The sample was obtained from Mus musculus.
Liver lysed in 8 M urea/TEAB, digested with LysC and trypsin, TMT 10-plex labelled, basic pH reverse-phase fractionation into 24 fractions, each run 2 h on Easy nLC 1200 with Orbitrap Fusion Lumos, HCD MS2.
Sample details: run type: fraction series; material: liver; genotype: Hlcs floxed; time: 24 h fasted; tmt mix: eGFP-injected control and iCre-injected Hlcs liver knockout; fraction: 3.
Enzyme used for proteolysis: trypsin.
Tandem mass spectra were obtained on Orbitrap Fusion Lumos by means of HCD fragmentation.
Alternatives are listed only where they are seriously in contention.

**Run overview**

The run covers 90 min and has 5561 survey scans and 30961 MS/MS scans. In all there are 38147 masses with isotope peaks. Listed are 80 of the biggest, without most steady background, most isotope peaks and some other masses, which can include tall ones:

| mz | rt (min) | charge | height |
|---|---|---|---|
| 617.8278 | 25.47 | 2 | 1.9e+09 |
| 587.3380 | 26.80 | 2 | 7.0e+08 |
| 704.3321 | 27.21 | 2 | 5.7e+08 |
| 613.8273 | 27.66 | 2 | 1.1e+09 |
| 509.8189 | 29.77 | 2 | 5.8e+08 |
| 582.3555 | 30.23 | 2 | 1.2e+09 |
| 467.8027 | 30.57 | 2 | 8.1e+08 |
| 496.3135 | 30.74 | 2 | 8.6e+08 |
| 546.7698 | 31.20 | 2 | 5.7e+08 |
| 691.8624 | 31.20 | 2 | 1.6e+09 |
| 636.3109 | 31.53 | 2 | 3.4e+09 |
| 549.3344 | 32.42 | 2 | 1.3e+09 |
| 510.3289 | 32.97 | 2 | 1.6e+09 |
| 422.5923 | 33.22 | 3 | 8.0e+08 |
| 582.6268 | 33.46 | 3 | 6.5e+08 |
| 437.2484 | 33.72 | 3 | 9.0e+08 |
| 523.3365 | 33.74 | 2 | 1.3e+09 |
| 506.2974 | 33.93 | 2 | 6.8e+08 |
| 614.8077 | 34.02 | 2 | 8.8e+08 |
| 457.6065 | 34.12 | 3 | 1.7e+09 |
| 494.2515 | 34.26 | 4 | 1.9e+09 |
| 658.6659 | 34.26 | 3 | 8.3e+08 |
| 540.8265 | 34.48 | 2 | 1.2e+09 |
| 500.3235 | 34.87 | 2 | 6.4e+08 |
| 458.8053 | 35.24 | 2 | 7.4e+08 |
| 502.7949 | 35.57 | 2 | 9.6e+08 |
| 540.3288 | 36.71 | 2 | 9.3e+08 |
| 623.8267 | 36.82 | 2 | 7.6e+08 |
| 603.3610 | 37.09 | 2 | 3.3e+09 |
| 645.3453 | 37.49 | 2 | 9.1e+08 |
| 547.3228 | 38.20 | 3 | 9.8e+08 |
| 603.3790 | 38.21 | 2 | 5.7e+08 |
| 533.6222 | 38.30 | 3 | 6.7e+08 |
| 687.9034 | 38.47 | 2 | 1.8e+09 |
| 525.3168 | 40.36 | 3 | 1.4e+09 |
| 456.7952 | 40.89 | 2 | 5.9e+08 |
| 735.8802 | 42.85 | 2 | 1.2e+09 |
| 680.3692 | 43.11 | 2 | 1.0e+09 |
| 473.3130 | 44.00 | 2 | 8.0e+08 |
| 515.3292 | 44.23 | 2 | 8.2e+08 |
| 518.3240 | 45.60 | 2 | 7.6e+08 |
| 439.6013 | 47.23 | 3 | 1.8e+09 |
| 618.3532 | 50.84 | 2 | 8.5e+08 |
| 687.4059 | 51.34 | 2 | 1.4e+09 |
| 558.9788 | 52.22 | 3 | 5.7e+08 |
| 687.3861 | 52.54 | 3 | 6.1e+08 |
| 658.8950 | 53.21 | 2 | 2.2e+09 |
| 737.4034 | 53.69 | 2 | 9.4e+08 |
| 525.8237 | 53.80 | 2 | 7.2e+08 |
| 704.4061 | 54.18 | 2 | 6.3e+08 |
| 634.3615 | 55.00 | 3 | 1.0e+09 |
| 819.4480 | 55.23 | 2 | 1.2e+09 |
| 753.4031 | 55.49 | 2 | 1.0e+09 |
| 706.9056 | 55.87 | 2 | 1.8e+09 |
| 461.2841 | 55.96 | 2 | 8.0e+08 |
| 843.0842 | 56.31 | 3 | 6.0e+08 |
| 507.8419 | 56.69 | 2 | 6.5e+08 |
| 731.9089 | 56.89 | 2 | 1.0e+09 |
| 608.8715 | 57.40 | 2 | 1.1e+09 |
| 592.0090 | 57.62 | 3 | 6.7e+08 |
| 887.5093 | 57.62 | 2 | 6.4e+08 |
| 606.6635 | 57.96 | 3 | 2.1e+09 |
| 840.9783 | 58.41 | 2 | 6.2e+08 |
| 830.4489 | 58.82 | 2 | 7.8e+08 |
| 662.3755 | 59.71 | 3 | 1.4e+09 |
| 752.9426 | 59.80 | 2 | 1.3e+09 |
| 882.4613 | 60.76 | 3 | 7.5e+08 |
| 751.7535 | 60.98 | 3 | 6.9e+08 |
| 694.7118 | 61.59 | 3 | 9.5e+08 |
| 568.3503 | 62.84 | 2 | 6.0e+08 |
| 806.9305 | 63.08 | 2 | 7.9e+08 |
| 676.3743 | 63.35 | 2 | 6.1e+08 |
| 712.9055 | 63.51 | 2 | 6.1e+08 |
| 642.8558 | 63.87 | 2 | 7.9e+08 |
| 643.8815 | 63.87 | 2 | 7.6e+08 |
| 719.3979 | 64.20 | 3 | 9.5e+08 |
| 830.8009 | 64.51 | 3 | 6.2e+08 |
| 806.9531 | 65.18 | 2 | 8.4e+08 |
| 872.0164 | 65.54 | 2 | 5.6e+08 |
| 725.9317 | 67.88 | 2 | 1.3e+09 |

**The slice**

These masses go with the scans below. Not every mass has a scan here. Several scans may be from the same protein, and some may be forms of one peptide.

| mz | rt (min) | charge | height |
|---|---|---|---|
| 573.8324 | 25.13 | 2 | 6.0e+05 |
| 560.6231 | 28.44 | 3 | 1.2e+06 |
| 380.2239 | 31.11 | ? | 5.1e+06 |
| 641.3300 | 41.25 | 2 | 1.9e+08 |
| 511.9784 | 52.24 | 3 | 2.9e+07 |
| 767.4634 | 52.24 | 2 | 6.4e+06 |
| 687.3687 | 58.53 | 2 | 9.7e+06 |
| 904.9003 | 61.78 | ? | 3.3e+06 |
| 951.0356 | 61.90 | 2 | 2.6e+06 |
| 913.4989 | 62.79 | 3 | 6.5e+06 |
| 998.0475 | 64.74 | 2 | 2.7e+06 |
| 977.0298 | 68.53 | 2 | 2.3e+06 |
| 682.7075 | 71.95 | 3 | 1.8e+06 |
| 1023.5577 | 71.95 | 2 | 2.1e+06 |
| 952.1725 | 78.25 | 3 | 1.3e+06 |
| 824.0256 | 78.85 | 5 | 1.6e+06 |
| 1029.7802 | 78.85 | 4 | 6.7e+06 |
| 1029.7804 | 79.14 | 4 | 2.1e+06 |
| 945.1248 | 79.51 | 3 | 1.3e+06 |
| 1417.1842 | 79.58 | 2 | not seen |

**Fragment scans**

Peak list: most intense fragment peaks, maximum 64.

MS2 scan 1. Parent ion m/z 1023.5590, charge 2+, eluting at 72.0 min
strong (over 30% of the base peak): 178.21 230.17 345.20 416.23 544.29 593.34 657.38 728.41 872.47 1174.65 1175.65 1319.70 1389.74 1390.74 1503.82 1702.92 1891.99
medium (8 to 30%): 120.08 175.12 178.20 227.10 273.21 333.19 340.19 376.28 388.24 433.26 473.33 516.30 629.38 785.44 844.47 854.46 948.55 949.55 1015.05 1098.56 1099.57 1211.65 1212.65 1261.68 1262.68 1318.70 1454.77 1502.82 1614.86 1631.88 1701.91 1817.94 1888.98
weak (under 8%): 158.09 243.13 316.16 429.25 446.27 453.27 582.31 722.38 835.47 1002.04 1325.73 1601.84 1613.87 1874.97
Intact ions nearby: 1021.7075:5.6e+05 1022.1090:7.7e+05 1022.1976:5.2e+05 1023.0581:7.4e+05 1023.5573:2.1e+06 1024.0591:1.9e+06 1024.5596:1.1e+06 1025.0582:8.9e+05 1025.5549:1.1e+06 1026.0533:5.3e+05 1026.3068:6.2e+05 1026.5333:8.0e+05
Peaks accounted for: b3 at 544.29 | b1 at 345.20 | b7 at 872.47 | b4 at 657.38 | y10 M+1 at 1175.65 | b2 at 416.23 | b5 at 728.41 | cleaved tag at 230.17 | y5 at 593.34 | y13 at 1389.74 | y10 at 1174.65 | y12 at 1318.70 | b6 at 785.44 | a3 at 516.30 | a2 at 388.24 | b9 M+1 at 1099.57 | b9 at 1098.56 | y1 at 175.12 | y8 M+1 at 949.55 | y8 at 948.55 | b10 M+1 at 1212.65 | a4 at 629.38 | int PEL at 340.19 | y14 at 1502.82 | int PE at 227.10 | a7 at 844.47 | b10 at 1211.65 | b7-H2O at 854.46 | immonium F at 120.08 | y16 at 1701.91 | y3 at 333.19 | y11 at 1261.68 | y3-NH3 at 316.16 | y4 at 446.27 | y7 at 835.47 | int PELL at 453.27 | y6 at 722.38 | int PELLE at 582.31 | int EL at 243.13 | y1-NH3 at 158.09 | y4-NH3 at 429.25
Candidates:
1. [TMT6plex]-DAQLAGSPELLEFLGTR	confident

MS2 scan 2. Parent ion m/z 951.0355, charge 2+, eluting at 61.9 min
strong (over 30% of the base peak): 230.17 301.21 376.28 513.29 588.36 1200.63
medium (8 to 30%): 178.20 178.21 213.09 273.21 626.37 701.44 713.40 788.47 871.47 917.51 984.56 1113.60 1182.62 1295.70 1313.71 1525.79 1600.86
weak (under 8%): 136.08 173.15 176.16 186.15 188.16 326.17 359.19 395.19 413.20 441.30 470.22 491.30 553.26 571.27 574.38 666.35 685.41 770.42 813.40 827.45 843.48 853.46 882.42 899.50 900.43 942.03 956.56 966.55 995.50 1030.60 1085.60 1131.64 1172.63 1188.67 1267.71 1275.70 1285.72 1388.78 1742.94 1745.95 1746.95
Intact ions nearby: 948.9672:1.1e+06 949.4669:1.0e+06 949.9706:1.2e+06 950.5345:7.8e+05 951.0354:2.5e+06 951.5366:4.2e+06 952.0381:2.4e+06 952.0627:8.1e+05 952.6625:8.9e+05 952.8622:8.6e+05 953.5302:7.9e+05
Peaks accounted for: y3 at 588.36 | cleaved tag at 230.17 | y1 at 376.28 | b3 at 513.29 | b1 at 301.21 | b10 at 1200.63 | a1 at 273.21 | b9 at 1113.60 | b10-H2O at 1182.62 | b7 at 871.47 | y5 at 788.47 | b11 at 1313.71 | y13 at 1600.86 | b8 at 984.56 | b11-H2O at 1295.70 | b4 at 626.37 | y6 at 917.51 | y4 at 701.44 | b5 at 713.40 | b13 at 1525.79 | int PD at 213.09 | y7 at 1030.60 | a11 at 1285.72 | y10 at 1275.70 | a10 at 1172.63 | b6 at 770.42 | y9 at 1188.67 | y11 at 1388.78 | a7 at 843.48 | b7-H2O at 853.46 | int PDL at 326.17 | a9 at 1085.60 | prec-H2O++ at 942.03 | y2 at 491.30 | y8 at 1131.64 | int PDLS at 413.20 | a5 at 685.41 | a8 at 956.56 | b8-H2O at 966.55 | int PDLSG at 470.22 | y6-H2O at 899.50 | int LSGT at 359.19 | int PDLSGT at 571.27
Candidates:
1. [TMT6plex]-APDLSGTLESIPDK[TMT6plex]	confident

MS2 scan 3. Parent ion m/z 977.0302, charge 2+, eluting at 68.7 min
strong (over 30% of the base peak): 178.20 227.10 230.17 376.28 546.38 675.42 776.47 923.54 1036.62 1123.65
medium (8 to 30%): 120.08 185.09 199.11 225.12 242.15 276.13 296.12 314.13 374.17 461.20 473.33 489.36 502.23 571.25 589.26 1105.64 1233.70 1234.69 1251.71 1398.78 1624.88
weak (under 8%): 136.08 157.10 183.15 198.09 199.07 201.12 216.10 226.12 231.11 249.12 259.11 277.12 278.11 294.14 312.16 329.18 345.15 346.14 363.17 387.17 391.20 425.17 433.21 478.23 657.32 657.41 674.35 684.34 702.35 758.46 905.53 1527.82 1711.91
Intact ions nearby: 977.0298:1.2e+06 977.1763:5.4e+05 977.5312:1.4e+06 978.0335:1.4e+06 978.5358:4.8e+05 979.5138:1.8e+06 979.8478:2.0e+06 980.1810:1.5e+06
Peaks accounted for: y6 at 923.54 | y8 at 1123.65 | y3 at 546.38 | y5 at 776.47 | y1 at 376.28 | int PE at 227.10 | cleaved tag at 230.17 | y4 at 675.42 | y7 at 1036.62 | y9 at 1251.71 | int PEF at 374.17 | int PEFQ at 502.23 | b2 at 242.15 | y10 at 1398.78 | int SPE at 314.13 | immonium F at 120.08 | int PE-CO at 199.11 | y2 at 489.36 | int PEFQS at 589.26 | y12 at 1624.88 | int SP at 185.09 | int SPE-H2O at 296.12 | int FQ at 276.13 | int SPEF at 461.20 | y9-NH3 at 1234.69 | y8-H2O at 1105.64 | b2-NH3 at 225.12 | y9-H2O at 1233.70 | b3 at 329.18 | y4-H2O at 657.41 | y11 at 1527.82 | y13 at 1711.91 | int SP-CO at 157.10 | y6-H2O at 905.53 | b6-H2O at 684.34 | int FQS-H2O at 345.15 | int QS at 216.10 | int FT at 249.12 | b6 at 702.35 | b3-NH3 at 312.16 | int QS-H2O at 198.09 | int FT-H2O at 231.11 | int EF at 277.12 | y5-H2O at 758.46 | int FQS at 363.17 | a6 at 674.35 | int SL at 201.12 | int EF-H2O at 259.11
Candidates:
1. LQSPEFQSLFTEGLK[TMT6plex]	confident

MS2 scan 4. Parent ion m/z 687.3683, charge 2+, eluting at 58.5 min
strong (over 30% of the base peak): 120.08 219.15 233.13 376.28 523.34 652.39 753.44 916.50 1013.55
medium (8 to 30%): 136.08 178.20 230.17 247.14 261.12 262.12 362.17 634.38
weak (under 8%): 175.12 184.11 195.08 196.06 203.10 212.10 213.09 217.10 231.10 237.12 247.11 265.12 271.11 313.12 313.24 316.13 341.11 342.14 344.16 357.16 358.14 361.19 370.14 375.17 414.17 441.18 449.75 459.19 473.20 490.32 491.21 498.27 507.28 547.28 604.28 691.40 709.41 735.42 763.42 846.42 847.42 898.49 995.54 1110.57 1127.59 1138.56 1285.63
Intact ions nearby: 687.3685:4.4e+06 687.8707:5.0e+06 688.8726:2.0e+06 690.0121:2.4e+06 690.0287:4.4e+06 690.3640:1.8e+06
Peaks accounted for: y4 at 753.44 | y2 at 523.34 | y6 at 1013.55 | y3 at 652.39 | y1 at 376.28 | a2 at 219.15 | y5 at 916.50 | int PY-CO at 233.13 | immonium F at 120.08 | cleaved tag at 230.17 | b2 at 247.14 | immonium Y at 136.08 | int PY at 261.12 | int FN at 262.12 | y3-H2O at 634.38 | int PYT at 362.17 | y6-H2O++ at 498.27 | y5-H2O at 898.49 | b3-NH3 at 344.16 | b3 at 361.19 | y6-H2O at 995.54 | y4-H2O at 735.42 | y7 at 1127.59 | int NPY at 375.17 | y5-H2O++ at 449.75 | b5-NH3 at 604.28 | y6++ at 507.28 | int NP at 212.10 | int PYTE at 491.21 | int YT at 265.12 | int NP-CO at 184.11 | int TE at 231.10 | y7-NH3 at 1110.57 | int YT-H2O at 247.11 | int TE-H2O at 213.09 | int YT-CO at 237.12 | int TE-CO at 203.10
Candidates:
1. VFNPYTEFK[TMT6plex]	confident

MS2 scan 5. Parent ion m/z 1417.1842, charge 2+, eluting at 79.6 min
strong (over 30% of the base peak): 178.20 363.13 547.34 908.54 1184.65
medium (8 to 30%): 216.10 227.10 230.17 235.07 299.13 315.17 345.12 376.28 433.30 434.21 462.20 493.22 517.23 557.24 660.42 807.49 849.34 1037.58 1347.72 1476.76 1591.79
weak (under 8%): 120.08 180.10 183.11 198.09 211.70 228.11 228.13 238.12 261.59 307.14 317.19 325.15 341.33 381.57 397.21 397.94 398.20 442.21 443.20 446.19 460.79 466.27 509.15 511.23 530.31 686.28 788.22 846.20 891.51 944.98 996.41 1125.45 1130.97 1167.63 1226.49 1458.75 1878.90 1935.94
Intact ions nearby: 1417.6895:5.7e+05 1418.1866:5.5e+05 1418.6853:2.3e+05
Peaks accounted for: b3 at 363.13 | y3 at 547.34 | y6 at 908.54 | y8 at 1184.65 | b4 at 462.20 | y7 at 1037.58 | cleaved tag at 230.17 | y4 at 660.42 | y5 at 807.49 | a4 at 434.21 | y2 at 433.30 | y1 at 376.28 | int PGTWD at 557.24 | b2 at 235.07 | y9 at 1347.72 | b3-CH4SO at 299.13 | b3-H2O at 345.12 | int PE at 227.10 | y11 at 1591.79 | int SQV at 315.17 | y10 at 1476.76 | int SQ at 216.10 | int QV at 228.13 | int PGTW at 442.21 | b4-CH4SO at 398.20 | y13 at 1878.90 | y10-H2O at 1458.75 | y6-NH3 at 891.51 | y14 at 1935.94 | y8-NH3 at 1167.63 | y3-NH3 at 530.31 | immonium F at 120.08 | int PGTWDE at 686.28 | int SQ-H2O at 198.09
Candidates:
1. M[Oxidation]SQVLPEPGTWDEYFETFINGK[TMT6plex]	confident

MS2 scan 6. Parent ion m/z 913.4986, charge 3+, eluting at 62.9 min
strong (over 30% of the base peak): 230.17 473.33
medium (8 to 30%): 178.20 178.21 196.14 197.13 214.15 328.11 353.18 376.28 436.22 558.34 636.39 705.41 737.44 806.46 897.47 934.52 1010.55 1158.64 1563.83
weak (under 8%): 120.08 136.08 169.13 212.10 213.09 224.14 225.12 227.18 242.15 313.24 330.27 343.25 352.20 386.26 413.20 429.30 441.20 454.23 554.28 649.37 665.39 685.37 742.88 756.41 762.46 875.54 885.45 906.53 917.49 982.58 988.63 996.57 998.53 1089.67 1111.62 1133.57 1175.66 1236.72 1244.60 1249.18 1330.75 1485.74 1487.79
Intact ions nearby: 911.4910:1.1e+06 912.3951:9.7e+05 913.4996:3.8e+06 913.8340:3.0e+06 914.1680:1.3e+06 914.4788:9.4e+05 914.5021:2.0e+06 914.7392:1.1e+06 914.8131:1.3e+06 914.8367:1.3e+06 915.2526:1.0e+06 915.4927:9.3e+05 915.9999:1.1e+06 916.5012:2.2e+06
Peaks accounted for: y2 at 473.33 | cleaved tag at 230.17 | y1 at 376.28 | y5 at 897.47 | a2 at 214.15 | y4 at 737.44 | y6 at 1010.55 | y3 at 636.39 | b8-NH3 at 1158.64 | int PDD at 328.11 | b3-NH3 at 353.18 | y11 at 1563.83 | int FEAK[TMT6plex] at 705.41 | int EAK[TMT6plex] at 558.34 | b2 at 242.15 | immonium Y at 136.08 | int AK[TMT6plex] at 429.30 | b2-H2O at 224.14 | int PDDLL at 554.28 | b10-H2O++ at 685.37 | b8 at 1175.66 | b2-NH3 at 225.12 | int PDDL at 441.20 | b3-H2O at 352.20 | b11-NH3 at 1485.74 | b4-NH3 at 454.23 | b11-H2O++ at 742.88 | immonium F at 120.08 | y17++ at 1249.18 | y13++ at 996.57 | y8 at 1236.72 | int PD at 213.09 | int LL at 227.18
Candidates:
1. QIQTFEAK[TMT6plex]PDDLLIC[Carbamidomethyl]TYPK[TMT6plex]	confident

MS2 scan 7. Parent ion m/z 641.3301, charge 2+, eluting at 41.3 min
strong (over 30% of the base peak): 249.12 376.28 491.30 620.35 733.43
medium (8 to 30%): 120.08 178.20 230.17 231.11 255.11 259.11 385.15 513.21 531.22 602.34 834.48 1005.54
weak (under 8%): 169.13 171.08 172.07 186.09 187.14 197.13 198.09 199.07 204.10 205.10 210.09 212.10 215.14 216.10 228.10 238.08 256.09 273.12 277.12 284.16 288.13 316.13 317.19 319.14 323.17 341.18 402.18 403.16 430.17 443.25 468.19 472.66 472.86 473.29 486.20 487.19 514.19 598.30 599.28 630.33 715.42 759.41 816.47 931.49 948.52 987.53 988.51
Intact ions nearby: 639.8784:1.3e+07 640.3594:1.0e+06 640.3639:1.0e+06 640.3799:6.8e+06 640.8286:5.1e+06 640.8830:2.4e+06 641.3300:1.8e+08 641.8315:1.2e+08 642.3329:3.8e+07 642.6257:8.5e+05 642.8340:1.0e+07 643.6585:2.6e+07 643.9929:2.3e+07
Peaks accounted for: y3 at 620.35 | y1 at 376.28 | y4 at 733.43 | y2 at 491.30 | a2 at 249.12 | y5 at 834.48 | cleaved tag at 230.17 | b2-H2O at 259.11 | y3-H2O at 602.34 | immonium F at 120.08 | y7 at 1005.54 | b5-H2O at 531.22 | int GNT-H2O at 255.11 | int GN at 172.07 | int GNT at 273.12 | int NT at 216.10 | y6 at 948.52 | int TL-CO at 187.14 | y7-NH3 at 988.51 | y5-H2O at 816.47 | y6-NH3 at 931.49 | y7-H2O at 987.53 | int TL at 215.14 | b2 at 277.12 | int NT-H2O at 198.09 | int TL-H2O at 197.13 | b4-H2O at 430.17 | int FGN at 319.14 | int FG at 205.10 | y4-H2O at 715.42 | b3-H2O at 316.13 | y2-H2O at 473.29
Candidates:
1. EFGNTLEDK[TMT6plex]	confident

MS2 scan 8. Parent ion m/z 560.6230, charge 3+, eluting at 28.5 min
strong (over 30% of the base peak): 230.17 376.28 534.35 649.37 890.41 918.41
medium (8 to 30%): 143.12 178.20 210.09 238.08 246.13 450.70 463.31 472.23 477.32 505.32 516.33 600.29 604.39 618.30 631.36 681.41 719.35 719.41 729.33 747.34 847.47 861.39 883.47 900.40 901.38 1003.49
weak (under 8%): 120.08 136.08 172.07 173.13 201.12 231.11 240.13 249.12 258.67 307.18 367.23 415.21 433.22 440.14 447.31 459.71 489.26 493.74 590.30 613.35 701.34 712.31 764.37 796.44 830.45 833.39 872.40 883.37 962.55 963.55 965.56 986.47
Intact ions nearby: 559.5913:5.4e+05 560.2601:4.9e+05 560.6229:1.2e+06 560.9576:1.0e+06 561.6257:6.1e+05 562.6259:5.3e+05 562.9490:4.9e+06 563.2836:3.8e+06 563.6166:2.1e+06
Peaks accounted for: y4 at 649.37 | y3 at 534.35 | y1 at 376.28 | b8 at 918.41 | a8 at 890.41 | cleaved tag at 230.17 | y4-H2O at 631.36 | y2 at 477.32 | b6 at 747.34 | b8-H2O at 900.40 | b5-H2O at 600.29 | y3-H2O at 516.33 | a6 at 719.35 | b7 at 861.39 | b8-H2O++ at 450.70 | b5 at 618.30 | b6-H2O at 729.33 | b8-NH3 at 901.38 | b4-H2O at 472.23 | a5 at 590.30 | y3-H2O++ at 258.67 | immonium F at 120.08 | b3 at 433.22 | int FRGQ at 489.26 | int NG at 172.07 | b3-H2O at 415.21 | a7 at 833.39 | b8++ at 459.71 | a2 at 249.12
Candidates:
1. EFRGQENGLDGTK[TMT6plex]	confident

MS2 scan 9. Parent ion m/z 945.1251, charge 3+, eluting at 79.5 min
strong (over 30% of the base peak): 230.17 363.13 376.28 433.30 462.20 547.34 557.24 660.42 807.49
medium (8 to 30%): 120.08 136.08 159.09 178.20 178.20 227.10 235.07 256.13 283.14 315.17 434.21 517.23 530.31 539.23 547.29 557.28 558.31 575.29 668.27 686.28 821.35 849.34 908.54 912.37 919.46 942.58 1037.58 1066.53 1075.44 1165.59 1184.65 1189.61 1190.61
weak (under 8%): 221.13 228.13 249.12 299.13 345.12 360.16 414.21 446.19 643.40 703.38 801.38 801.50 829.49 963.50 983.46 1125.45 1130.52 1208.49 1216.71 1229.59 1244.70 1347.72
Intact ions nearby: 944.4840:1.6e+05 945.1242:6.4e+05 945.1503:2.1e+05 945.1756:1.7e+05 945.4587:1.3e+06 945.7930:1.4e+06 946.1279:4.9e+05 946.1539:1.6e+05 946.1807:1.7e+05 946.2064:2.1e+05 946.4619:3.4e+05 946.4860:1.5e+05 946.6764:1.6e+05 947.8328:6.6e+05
The same neutral mass as scan 5, in a different charge state and at about the same time. Recurring here: scan 5's y2, y3, y4, y5, y6, y7, y8 and y9.
Peaks accounted for: y3 at 547.34 | y4 at 660.42 | y2 at 433.30 | b3 at 363.13 | b4 at 462.20 | y5 at 807.49 | y1 at 376.28 | cleaved tag at 230.17 | int PGTWD at 557.24 | immonium F at 120.08 | y6 at 908.54 | y7 at 1037.58 | b5 at 575.29 | b2 at 235.07 | immonium Y at 136.08 | a4 at 434.21 | y8 at 1184.65 | int PE at 227.10 | int PGTWDE at 686.28 | int PGT at 256.13 | y3-NH3 at 530.31 | immonium W at 159.09 | int SQV at 315.17 | b5-H2O at 557.28 | a5 at 547.29 | y9 at 1347.72 | b3-H2O at 345.12 | b7 at 801.38 | int QV at 228.13 | int TF at 249.12 | b3-CH4SO at 299.13 | int TF-CO at 221.13 | y4-NH3 at 643.40
Candidates:
1. M[Oxidation]SQVLPEPGTWDEYFETFINGK[TMT6plex]	confident

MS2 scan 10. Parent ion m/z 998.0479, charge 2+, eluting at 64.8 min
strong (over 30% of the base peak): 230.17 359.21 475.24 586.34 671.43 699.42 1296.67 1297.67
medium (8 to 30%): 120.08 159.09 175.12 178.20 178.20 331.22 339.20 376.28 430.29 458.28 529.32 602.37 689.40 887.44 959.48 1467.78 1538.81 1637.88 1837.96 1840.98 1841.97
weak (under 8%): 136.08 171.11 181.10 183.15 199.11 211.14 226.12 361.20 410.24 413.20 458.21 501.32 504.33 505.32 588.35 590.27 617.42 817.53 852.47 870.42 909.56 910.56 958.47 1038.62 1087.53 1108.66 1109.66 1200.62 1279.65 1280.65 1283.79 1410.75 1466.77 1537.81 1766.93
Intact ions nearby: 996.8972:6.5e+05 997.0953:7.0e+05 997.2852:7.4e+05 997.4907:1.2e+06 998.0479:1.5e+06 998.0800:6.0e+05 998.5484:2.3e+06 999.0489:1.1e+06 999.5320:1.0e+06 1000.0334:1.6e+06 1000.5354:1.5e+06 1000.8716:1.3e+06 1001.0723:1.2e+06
Peaks accounted for: b4 at 586.34 | b5 at 699.42 | y3 at 475.24 | y11 at 1296.67 | cleaved tag at 230.17 | b1 at 359.21 | a5 at 671.43 | b3 at 529.32 | b2 at 458.28 | a1 at 331.22 | y7 at 887.44 | immonium W at 159.09 | a2 at 430.29 | y1 at 175.12 | int PLQ at 339.20 | int IP-CO at 183.15 | y8 at 958.47 | y3-NH3 at 458.21 | y11-NH3 M+1 at 1280.65 | int PLQA at 410.24 | y7-NH3 at 870.42 | a3 at 501.32 | y14 at 1537.81 | y2 at 361.20 | y11-NH3 at 1279.65 | y13 at 1466.77 | int PTVD at 413.20 | int PT at 199.11 | b9 M+1 at 1109.66 | y4 at 590.27 | int PT-H2O at 181.10 | int IP at 211.14 | b9 at 1108.66 | int VA at 171.11 | b7 at 909.56
Candidates:
1. [TMT6plex]-EVAGIPLQAPTVDNWR	confident

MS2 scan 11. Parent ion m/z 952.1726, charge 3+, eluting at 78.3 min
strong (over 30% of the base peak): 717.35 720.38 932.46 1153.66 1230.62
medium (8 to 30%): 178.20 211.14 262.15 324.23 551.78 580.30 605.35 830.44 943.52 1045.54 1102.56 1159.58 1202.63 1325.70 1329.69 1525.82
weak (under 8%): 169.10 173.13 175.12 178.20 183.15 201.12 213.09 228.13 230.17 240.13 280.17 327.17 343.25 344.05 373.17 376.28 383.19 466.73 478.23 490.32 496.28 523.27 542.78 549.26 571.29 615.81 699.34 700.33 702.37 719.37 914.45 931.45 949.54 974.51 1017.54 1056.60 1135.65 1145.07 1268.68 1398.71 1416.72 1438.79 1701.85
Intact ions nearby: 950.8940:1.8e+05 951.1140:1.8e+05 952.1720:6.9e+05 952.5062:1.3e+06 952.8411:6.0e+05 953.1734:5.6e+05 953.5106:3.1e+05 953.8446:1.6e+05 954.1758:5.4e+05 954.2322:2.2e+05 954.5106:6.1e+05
Peaks accounted for: y11 at 1153.66 | b6 at 932.46 | b4 at 720.38 | y7 at 717.35 | b10 at 1230.62 | y8 at 830.44 | y13 at 1325.70 | b9 at 1159.58 | y9 at 943.52 | b7 at 1045.54 | b3 at 605.35 | int PL at 211.14 | b8 at 1102.56 | int PLL at 324.23 | b11 at 1329.69 | y15 at 1525.82 | a10 at 1202.63 | y2 at 262.15 | int PL-CO at 183.15 | cleaved tag at 230.17 | b12-H2O at 1398.71 | y12 at 1268.68 | b15 at 1701.85 | y7-NH3 at 700.33 | b1 at 343.25 | int PAA at 240.13 | b6-H2O at 914.45 | y10 at 1056.60 | y1 at 175.12 | int DP at 213.09 | int SL at 201.12 | int SL-CO at 173.13 | b2 at 490.32 | y4 at 478.23 | int PDLG at 383.19 | int PA at 169.10 | y11-H2O at 1135.65 | y7-H2O at 699.34 | y14 at 1438.79 | b12 at 1416.72 | int LGG at 228.13 | y5 at 549.26 | int PAAS at 327.17 | int SLGD at 373.17 | a7 at 1017.54 | b4-H2O at 702.37
Candidates:
1. [TMT6plex]-LFDDPDLGGAVSLGDPLLLPAASESR	confident

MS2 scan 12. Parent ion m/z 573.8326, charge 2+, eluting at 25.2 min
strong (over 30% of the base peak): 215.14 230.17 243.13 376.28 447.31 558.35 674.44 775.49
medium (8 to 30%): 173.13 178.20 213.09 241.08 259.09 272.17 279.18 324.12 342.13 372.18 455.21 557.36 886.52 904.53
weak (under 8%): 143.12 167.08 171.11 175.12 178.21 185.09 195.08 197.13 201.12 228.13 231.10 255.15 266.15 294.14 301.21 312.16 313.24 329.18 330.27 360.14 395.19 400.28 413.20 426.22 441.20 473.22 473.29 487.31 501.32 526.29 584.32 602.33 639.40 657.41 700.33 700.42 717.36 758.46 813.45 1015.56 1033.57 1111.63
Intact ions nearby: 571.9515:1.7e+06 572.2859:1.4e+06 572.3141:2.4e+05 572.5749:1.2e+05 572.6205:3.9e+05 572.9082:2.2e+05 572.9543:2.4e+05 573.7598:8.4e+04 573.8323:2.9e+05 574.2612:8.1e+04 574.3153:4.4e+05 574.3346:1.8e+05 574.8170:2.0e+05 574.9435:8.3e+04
Peaks accounted for: y2 at 447.31 | y1 at 376.28 | b2 at 243.13 | y4 at 674.44 | a2 at 215.14 | cleaved tag at 230.17 | y3-NH3 at 558.35 | y5 at 775.49 | y6 at 904.53 | int ET-H2O at 213.09 | int EET-H2O at 342.13 | b4-H2O at 455.21 | y3-H2O at 557.36 | b3 at 372.18 | int EE at 259.09 | int EE-H2O at 241.08 | y6-H2O at 886.52 | int TV-CO at 173.13 | int ET at 231.10 | int VQ at 228.13 | int EET at 360.14 | int TV at 201.12 | b4 at 473.22 | int TVQ at 329.18 | y5-NH3 at 758.46 | y7 at 1033.57 | y4-NH3 at 657.41 | y7-H2O at 1015.56
Candidates:
1. LEETVQAK[TMT6plex]	confident

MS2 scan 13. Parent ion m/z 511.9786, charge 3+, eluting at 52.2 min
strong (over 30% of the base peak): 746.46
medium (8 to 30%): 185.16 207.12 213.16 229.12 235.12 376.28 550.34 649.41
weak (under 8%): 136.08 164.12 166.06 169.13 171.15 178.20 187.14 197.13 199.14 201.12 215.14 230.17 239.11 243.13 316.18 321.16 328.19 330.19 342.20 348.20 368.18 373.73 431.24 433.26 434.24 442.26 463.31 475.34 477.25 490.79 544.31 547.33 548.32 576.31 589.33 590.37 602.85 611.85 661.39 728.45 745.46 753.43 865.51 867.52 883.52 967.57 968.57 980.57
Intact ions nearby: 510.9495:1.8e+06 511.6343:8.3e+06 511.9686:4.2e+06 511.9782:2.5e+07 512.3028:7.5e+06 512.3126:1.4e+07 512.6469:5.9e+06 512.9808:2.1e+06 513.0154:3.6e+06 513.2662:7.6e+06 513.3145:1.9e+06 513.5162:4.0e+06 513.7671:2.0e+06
Peaks accounted for: y5 at 746.46 | a2 at 185.16 | int PH at 235.12 | y3 at 550.34 | int PH-CO at 207.12 | y1 at 376.28 | int VE at 229.12 | y4 at 649.41 | b2 at 213.16 | y6-H2O++ at 433.26 | y2 at 463.31 | y7 at 980.57 | cleaved tag at 230.17 | y6 at 883.52 | y6++ at 442.26 | int VE-CO at 201.12 | y7++ at 490.79 | y5++ at 373.73 | y10++ at 661.39 | int LPH at 348.20 | int PV-CO at 169.13 | y6-H2O at 865.51 | y5-H2O at 728.45 | int PV at 197.13 | int VEL at 342.20 | int EL-CO at 215.14 | int VVE at 328.19 | int PHPV at 431.24 | int VV at 199.14 | int VV-CO at 171.15 | y8++ at 547.33 | y9-H2O++ at 602.85 | y9++ at 611.85 | int EL at 243.13 | int ELPH at 477.25
Candidates:
1. LVVELPHPVSSK[TMT6plex]	confident

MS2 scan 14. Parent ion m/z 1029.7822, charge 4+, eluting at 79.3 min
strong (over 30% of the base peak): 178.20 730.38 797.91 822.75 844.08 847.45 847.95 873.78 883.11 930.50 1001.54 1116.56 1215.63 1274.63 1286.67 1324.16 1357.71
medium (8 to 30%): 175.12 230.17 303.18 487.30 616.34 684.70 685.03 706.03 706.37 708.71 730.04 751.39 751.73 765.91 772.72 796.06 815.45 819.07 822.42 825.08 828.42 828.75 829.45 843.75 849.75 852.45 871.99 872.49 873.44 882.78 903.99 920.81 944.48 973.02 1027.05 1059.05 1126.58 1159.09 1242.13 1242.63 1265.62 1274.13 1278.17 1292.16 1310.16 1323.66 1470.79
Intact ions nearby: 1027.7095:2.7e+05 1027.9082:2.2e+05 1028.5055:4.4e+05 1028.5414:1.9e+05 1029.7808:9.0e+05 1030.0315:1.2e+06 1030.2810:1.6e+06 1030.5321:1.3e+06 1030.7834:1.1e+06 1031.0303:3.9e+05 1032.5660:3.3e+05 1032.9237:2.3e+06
Peaks accounted for: y11 at 1116.56 | y10 at 1001.54 | y13 at 1286.67 | y12 at 1215.63 | y14 at 1357.71 | b21+++ M+1 at 883.11 | b10++ at 797.91 | y9 at 930.50 | b11++ M+1 at 847.95 | y7 at 730.38 | b20++ M+1 at 1274.63 | b21++ M+1 at 1324.16 | b11++ at 847.45 | b20+++ at 849.75 | y8 at 829.45 | y15 at 1470.79 | b12++ at 903.99 | b17+++ at 772.72 | y5 at 487.30 | b15+++ M+1 at 706.37 | b20++ at 1274.13 | b21+++ at 882.78 | b15+++ at 706.03 | b21++ at 1323.66 | cleaved tag at 230.17 | y3 at 303.18 | y6 at 616.34 | y1 at 175.12
Candidates:
1. [TMT6plex]-M[Oxidation]K[TMT6plex]PEFESAAEVLHGDAESSGVLAAVDATVNEALAGR	confident

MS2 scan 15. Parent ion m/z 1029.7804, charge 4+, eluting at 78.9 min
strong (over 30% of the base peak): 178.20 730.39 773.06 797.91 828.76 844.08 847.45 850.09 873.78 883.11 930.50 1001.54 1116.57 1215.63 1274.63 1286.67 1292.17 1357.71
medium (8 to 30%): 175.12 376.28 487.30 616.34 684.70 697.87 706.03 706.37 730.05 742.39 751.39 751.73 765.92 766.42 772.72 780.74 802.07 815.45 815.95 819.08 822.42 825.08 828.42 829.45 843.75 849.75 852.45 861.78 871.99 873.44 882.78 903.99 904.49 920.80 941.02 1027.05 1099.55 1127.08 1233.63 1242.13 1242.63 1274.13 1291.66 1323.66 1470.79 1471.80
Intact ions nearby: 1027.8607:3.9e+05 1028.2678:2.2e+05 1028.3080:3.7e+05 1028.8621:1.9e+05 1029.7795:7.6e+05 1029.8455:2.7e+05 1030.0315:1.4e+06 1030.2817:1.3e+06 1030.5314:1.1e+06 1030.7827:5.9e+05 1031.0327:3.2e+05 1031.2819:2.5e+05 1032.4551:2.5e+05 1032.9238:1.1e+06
Same precursor as scan 14 and at about the same time. Recurring here: scan 14's y8, y9, y10, y11, y12, y13, y14 and y15.
Peaks accounted for: y11 at 1116.57 | y10 at 1001.54 | b20+++ M+1 at 850.09 | y12 at 1215.63 | y13 at 1286.67 | b20++ M+1 at 1274.63 | b10++ at 797.91 | y14 at 1357.71 | y7 at 730.39 | b11++ at 847.45 | y9 at 930.50 | b17+++ M+1 at 773.06 | b20+++ at 849.75 | b12++ M+1 at 904.49 | y15 M+1 at 1471.80 | b15+++ M+1 at 706.37 | y8 at 829.45 | y5 at 487.30 | b21++ at 1323.66 | y15 at 1470.79 | b20++ at 1274.13 | b12++ at 903.99 | b21+++ at 882.78 | b17+++ at 772.72 | b15+++ at 706.03 | y6 at 616.34 | y11-NH3 at 1099.55 | y1 at 175.12 | b8++ at 697.87
Candidates:
1. [TMT6plex]-M[Oxidation]K[TMT6plex]PEFESAAEVLHGDAESSGVLAAVDATVNEALAGR	confident

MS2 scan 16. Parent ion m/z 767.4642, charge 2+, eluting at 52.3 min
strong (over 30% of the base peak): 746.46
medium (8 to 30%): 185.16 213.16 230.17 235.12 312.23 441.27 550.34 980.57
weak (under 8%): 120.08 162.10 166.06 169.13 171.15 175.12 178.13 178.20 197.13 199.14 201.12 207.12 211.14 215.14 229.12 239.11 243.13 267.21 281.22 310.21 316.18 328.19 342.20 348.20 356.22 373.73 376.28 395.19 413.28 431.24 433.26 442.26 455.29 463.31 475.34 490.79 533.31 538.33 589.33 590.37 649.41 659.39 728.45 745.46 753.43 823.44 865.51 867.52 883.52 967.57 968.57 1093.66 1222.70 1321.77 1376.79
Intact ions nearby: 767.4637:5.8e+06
Same neutral mass as scan 13, in a different charge state and at about the same time. Shared peaks include that scan's y2, y3, y4, y5, y6, y6++, y7 and y7++.
Peaks accounted for: y5 at 746.46 | y7 at 980.57 | int PH at 235.12 | y3 at 550.34 | b2 at 213.16 | a2 at 185.16 | b4 at 441.27 | b3 at 312.23 | cleaved tag at 230.17 | y1 at 376.28 | int PH-CO at 207.12 | int VE at 229.12 | y4 at 649.41 | y6 at 883.52 | y2 at 463.31 | int VEL at 342.20 | y6-H2O at 865.51 | y6-H2O++ at 433.26 | a4 at 413.28 | int VVE at 328.19 | y6++ at 442.26 | y5-H2O at 728.45 | y7++ at 490.79 | int LPH at 348.20 | int VE-CO at 201.12 | int EL at 243.13 | int PV-CO at 169.13 | y8 at 1093.66 | int PV at 197.13 | y9 at 1222.70 | int VV at 199.14 | int VV-CO at 171.15 | int PHPV at 431.24 | int EL-CO at 215.14 | y8-H2O++ at 538.33 | int LP at 211.14 | y3-NH3 at 533.31 | y10 at 1321.77
Candidates:
1. LVVELPHPVSSK[TMT6plex]	confident

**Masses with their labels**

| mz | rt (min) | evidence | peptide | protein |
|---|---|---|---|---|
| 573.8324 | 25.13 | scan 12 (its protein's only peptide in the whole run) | LEETVQAK[TMT6plex] | Coro1a (rests on one peptide) |
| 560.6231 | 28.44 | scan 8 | EFRGQENGLDGTK[TMT6plex] | Ubap2l |
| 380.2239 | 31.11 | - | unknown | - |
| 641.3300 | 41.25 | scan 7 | EFGNTLEDK[TMT6plex] | Apoc1 |
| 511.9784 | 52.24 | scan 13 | LVVELPHPVSSK[TMT6plex] | Ptgr3 |
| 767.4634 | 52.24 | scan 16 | LVVELPHPVSSK[TMT6plex] | Ptgr3 |
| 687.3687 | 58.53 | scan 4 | VFNPYTEFK[TMT6plex] | Efhd2 |
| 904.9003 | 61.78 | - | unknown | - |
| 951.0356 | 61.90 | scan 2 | [TMT6plex]-APDLSGTLESIPDK[TMT6plex] | Apoc1 |
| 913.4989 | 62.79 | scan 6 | QIQTFEAK[TMT6plex]PDDLLIC[Carbamidomethyl]TYPK[TMT6plex] | Sult1c2 |
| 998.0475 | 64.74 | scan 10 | [TMT6plex]-EVAGIPLQAPTVDNWR | Sult1c2 |
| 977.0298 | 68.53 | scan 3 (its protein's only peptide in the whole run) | LQSPEFQSLFTEGLK[TMT6plex] | Trnt1 (rests on one peptide) |
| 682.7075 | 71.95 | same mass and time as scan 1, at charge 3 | [TMT6plex]-DAQLAGSPELLEFLGTR | Hs1bp3 |
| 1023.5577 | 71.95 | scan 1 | [TMT6plex]-DAQLAGSPELLEFLGTR | Hs1bp3 |
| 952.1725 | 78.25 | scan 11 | [TMT6plex]-LFDDPDLGGAVSLGDPLLLPAASESR | Hs1bp3 |
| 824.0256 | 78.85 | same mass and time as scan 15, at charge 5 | [TMT6plex]-M[Oxidation]K[TMT6plex]PEFESAAEVLHGDAESSGVLAAVDATVNEALAGR | Pdia5 |
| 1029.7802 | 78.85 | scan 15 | [TMT6plex]-M[Oxidation]K[TMT6plex]PEFESAAEVLHGDAESSGVLAAVDATVNEALAGR | Pdia5 |
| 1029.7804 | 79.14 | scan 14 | [TMT6plex]-M[Oxidation]K[TMT6plex]PEFESAAEVLHGDAESSGVLAAVDATVNEALAGR | Pdia5 |
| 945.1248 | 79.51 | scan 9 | M[Oxidation]SQVLPEPGTWDEYFETFINGK[TMT6plex] | Sult1c2 |
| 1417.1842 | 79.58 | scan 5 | M[Oxidation]SQVLPEPGTWDEYFETFINGK[TMT6plex] | Sult1c2 |

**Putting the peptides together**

- Scans 1 and 11: 2 peptides of HCLS1-binding protein 3 (Hs1bp3, Q3TC93). These scans cover residues 122-138 and 269-294 of its 395 residues.
- Scans 2 and 7: 2 peptides of Apolipoprotein C-I (Apoc1, P34928). These scans cover residues 27-40 and 43-51 of its 88 residues.
- Scans 5, 6, 9 and 10: 3 peptides of Sulfotransferase 1C2 (Sult1c2, Q9D939). These scans cover residues 15-49 and 146-167 of its 296 residues.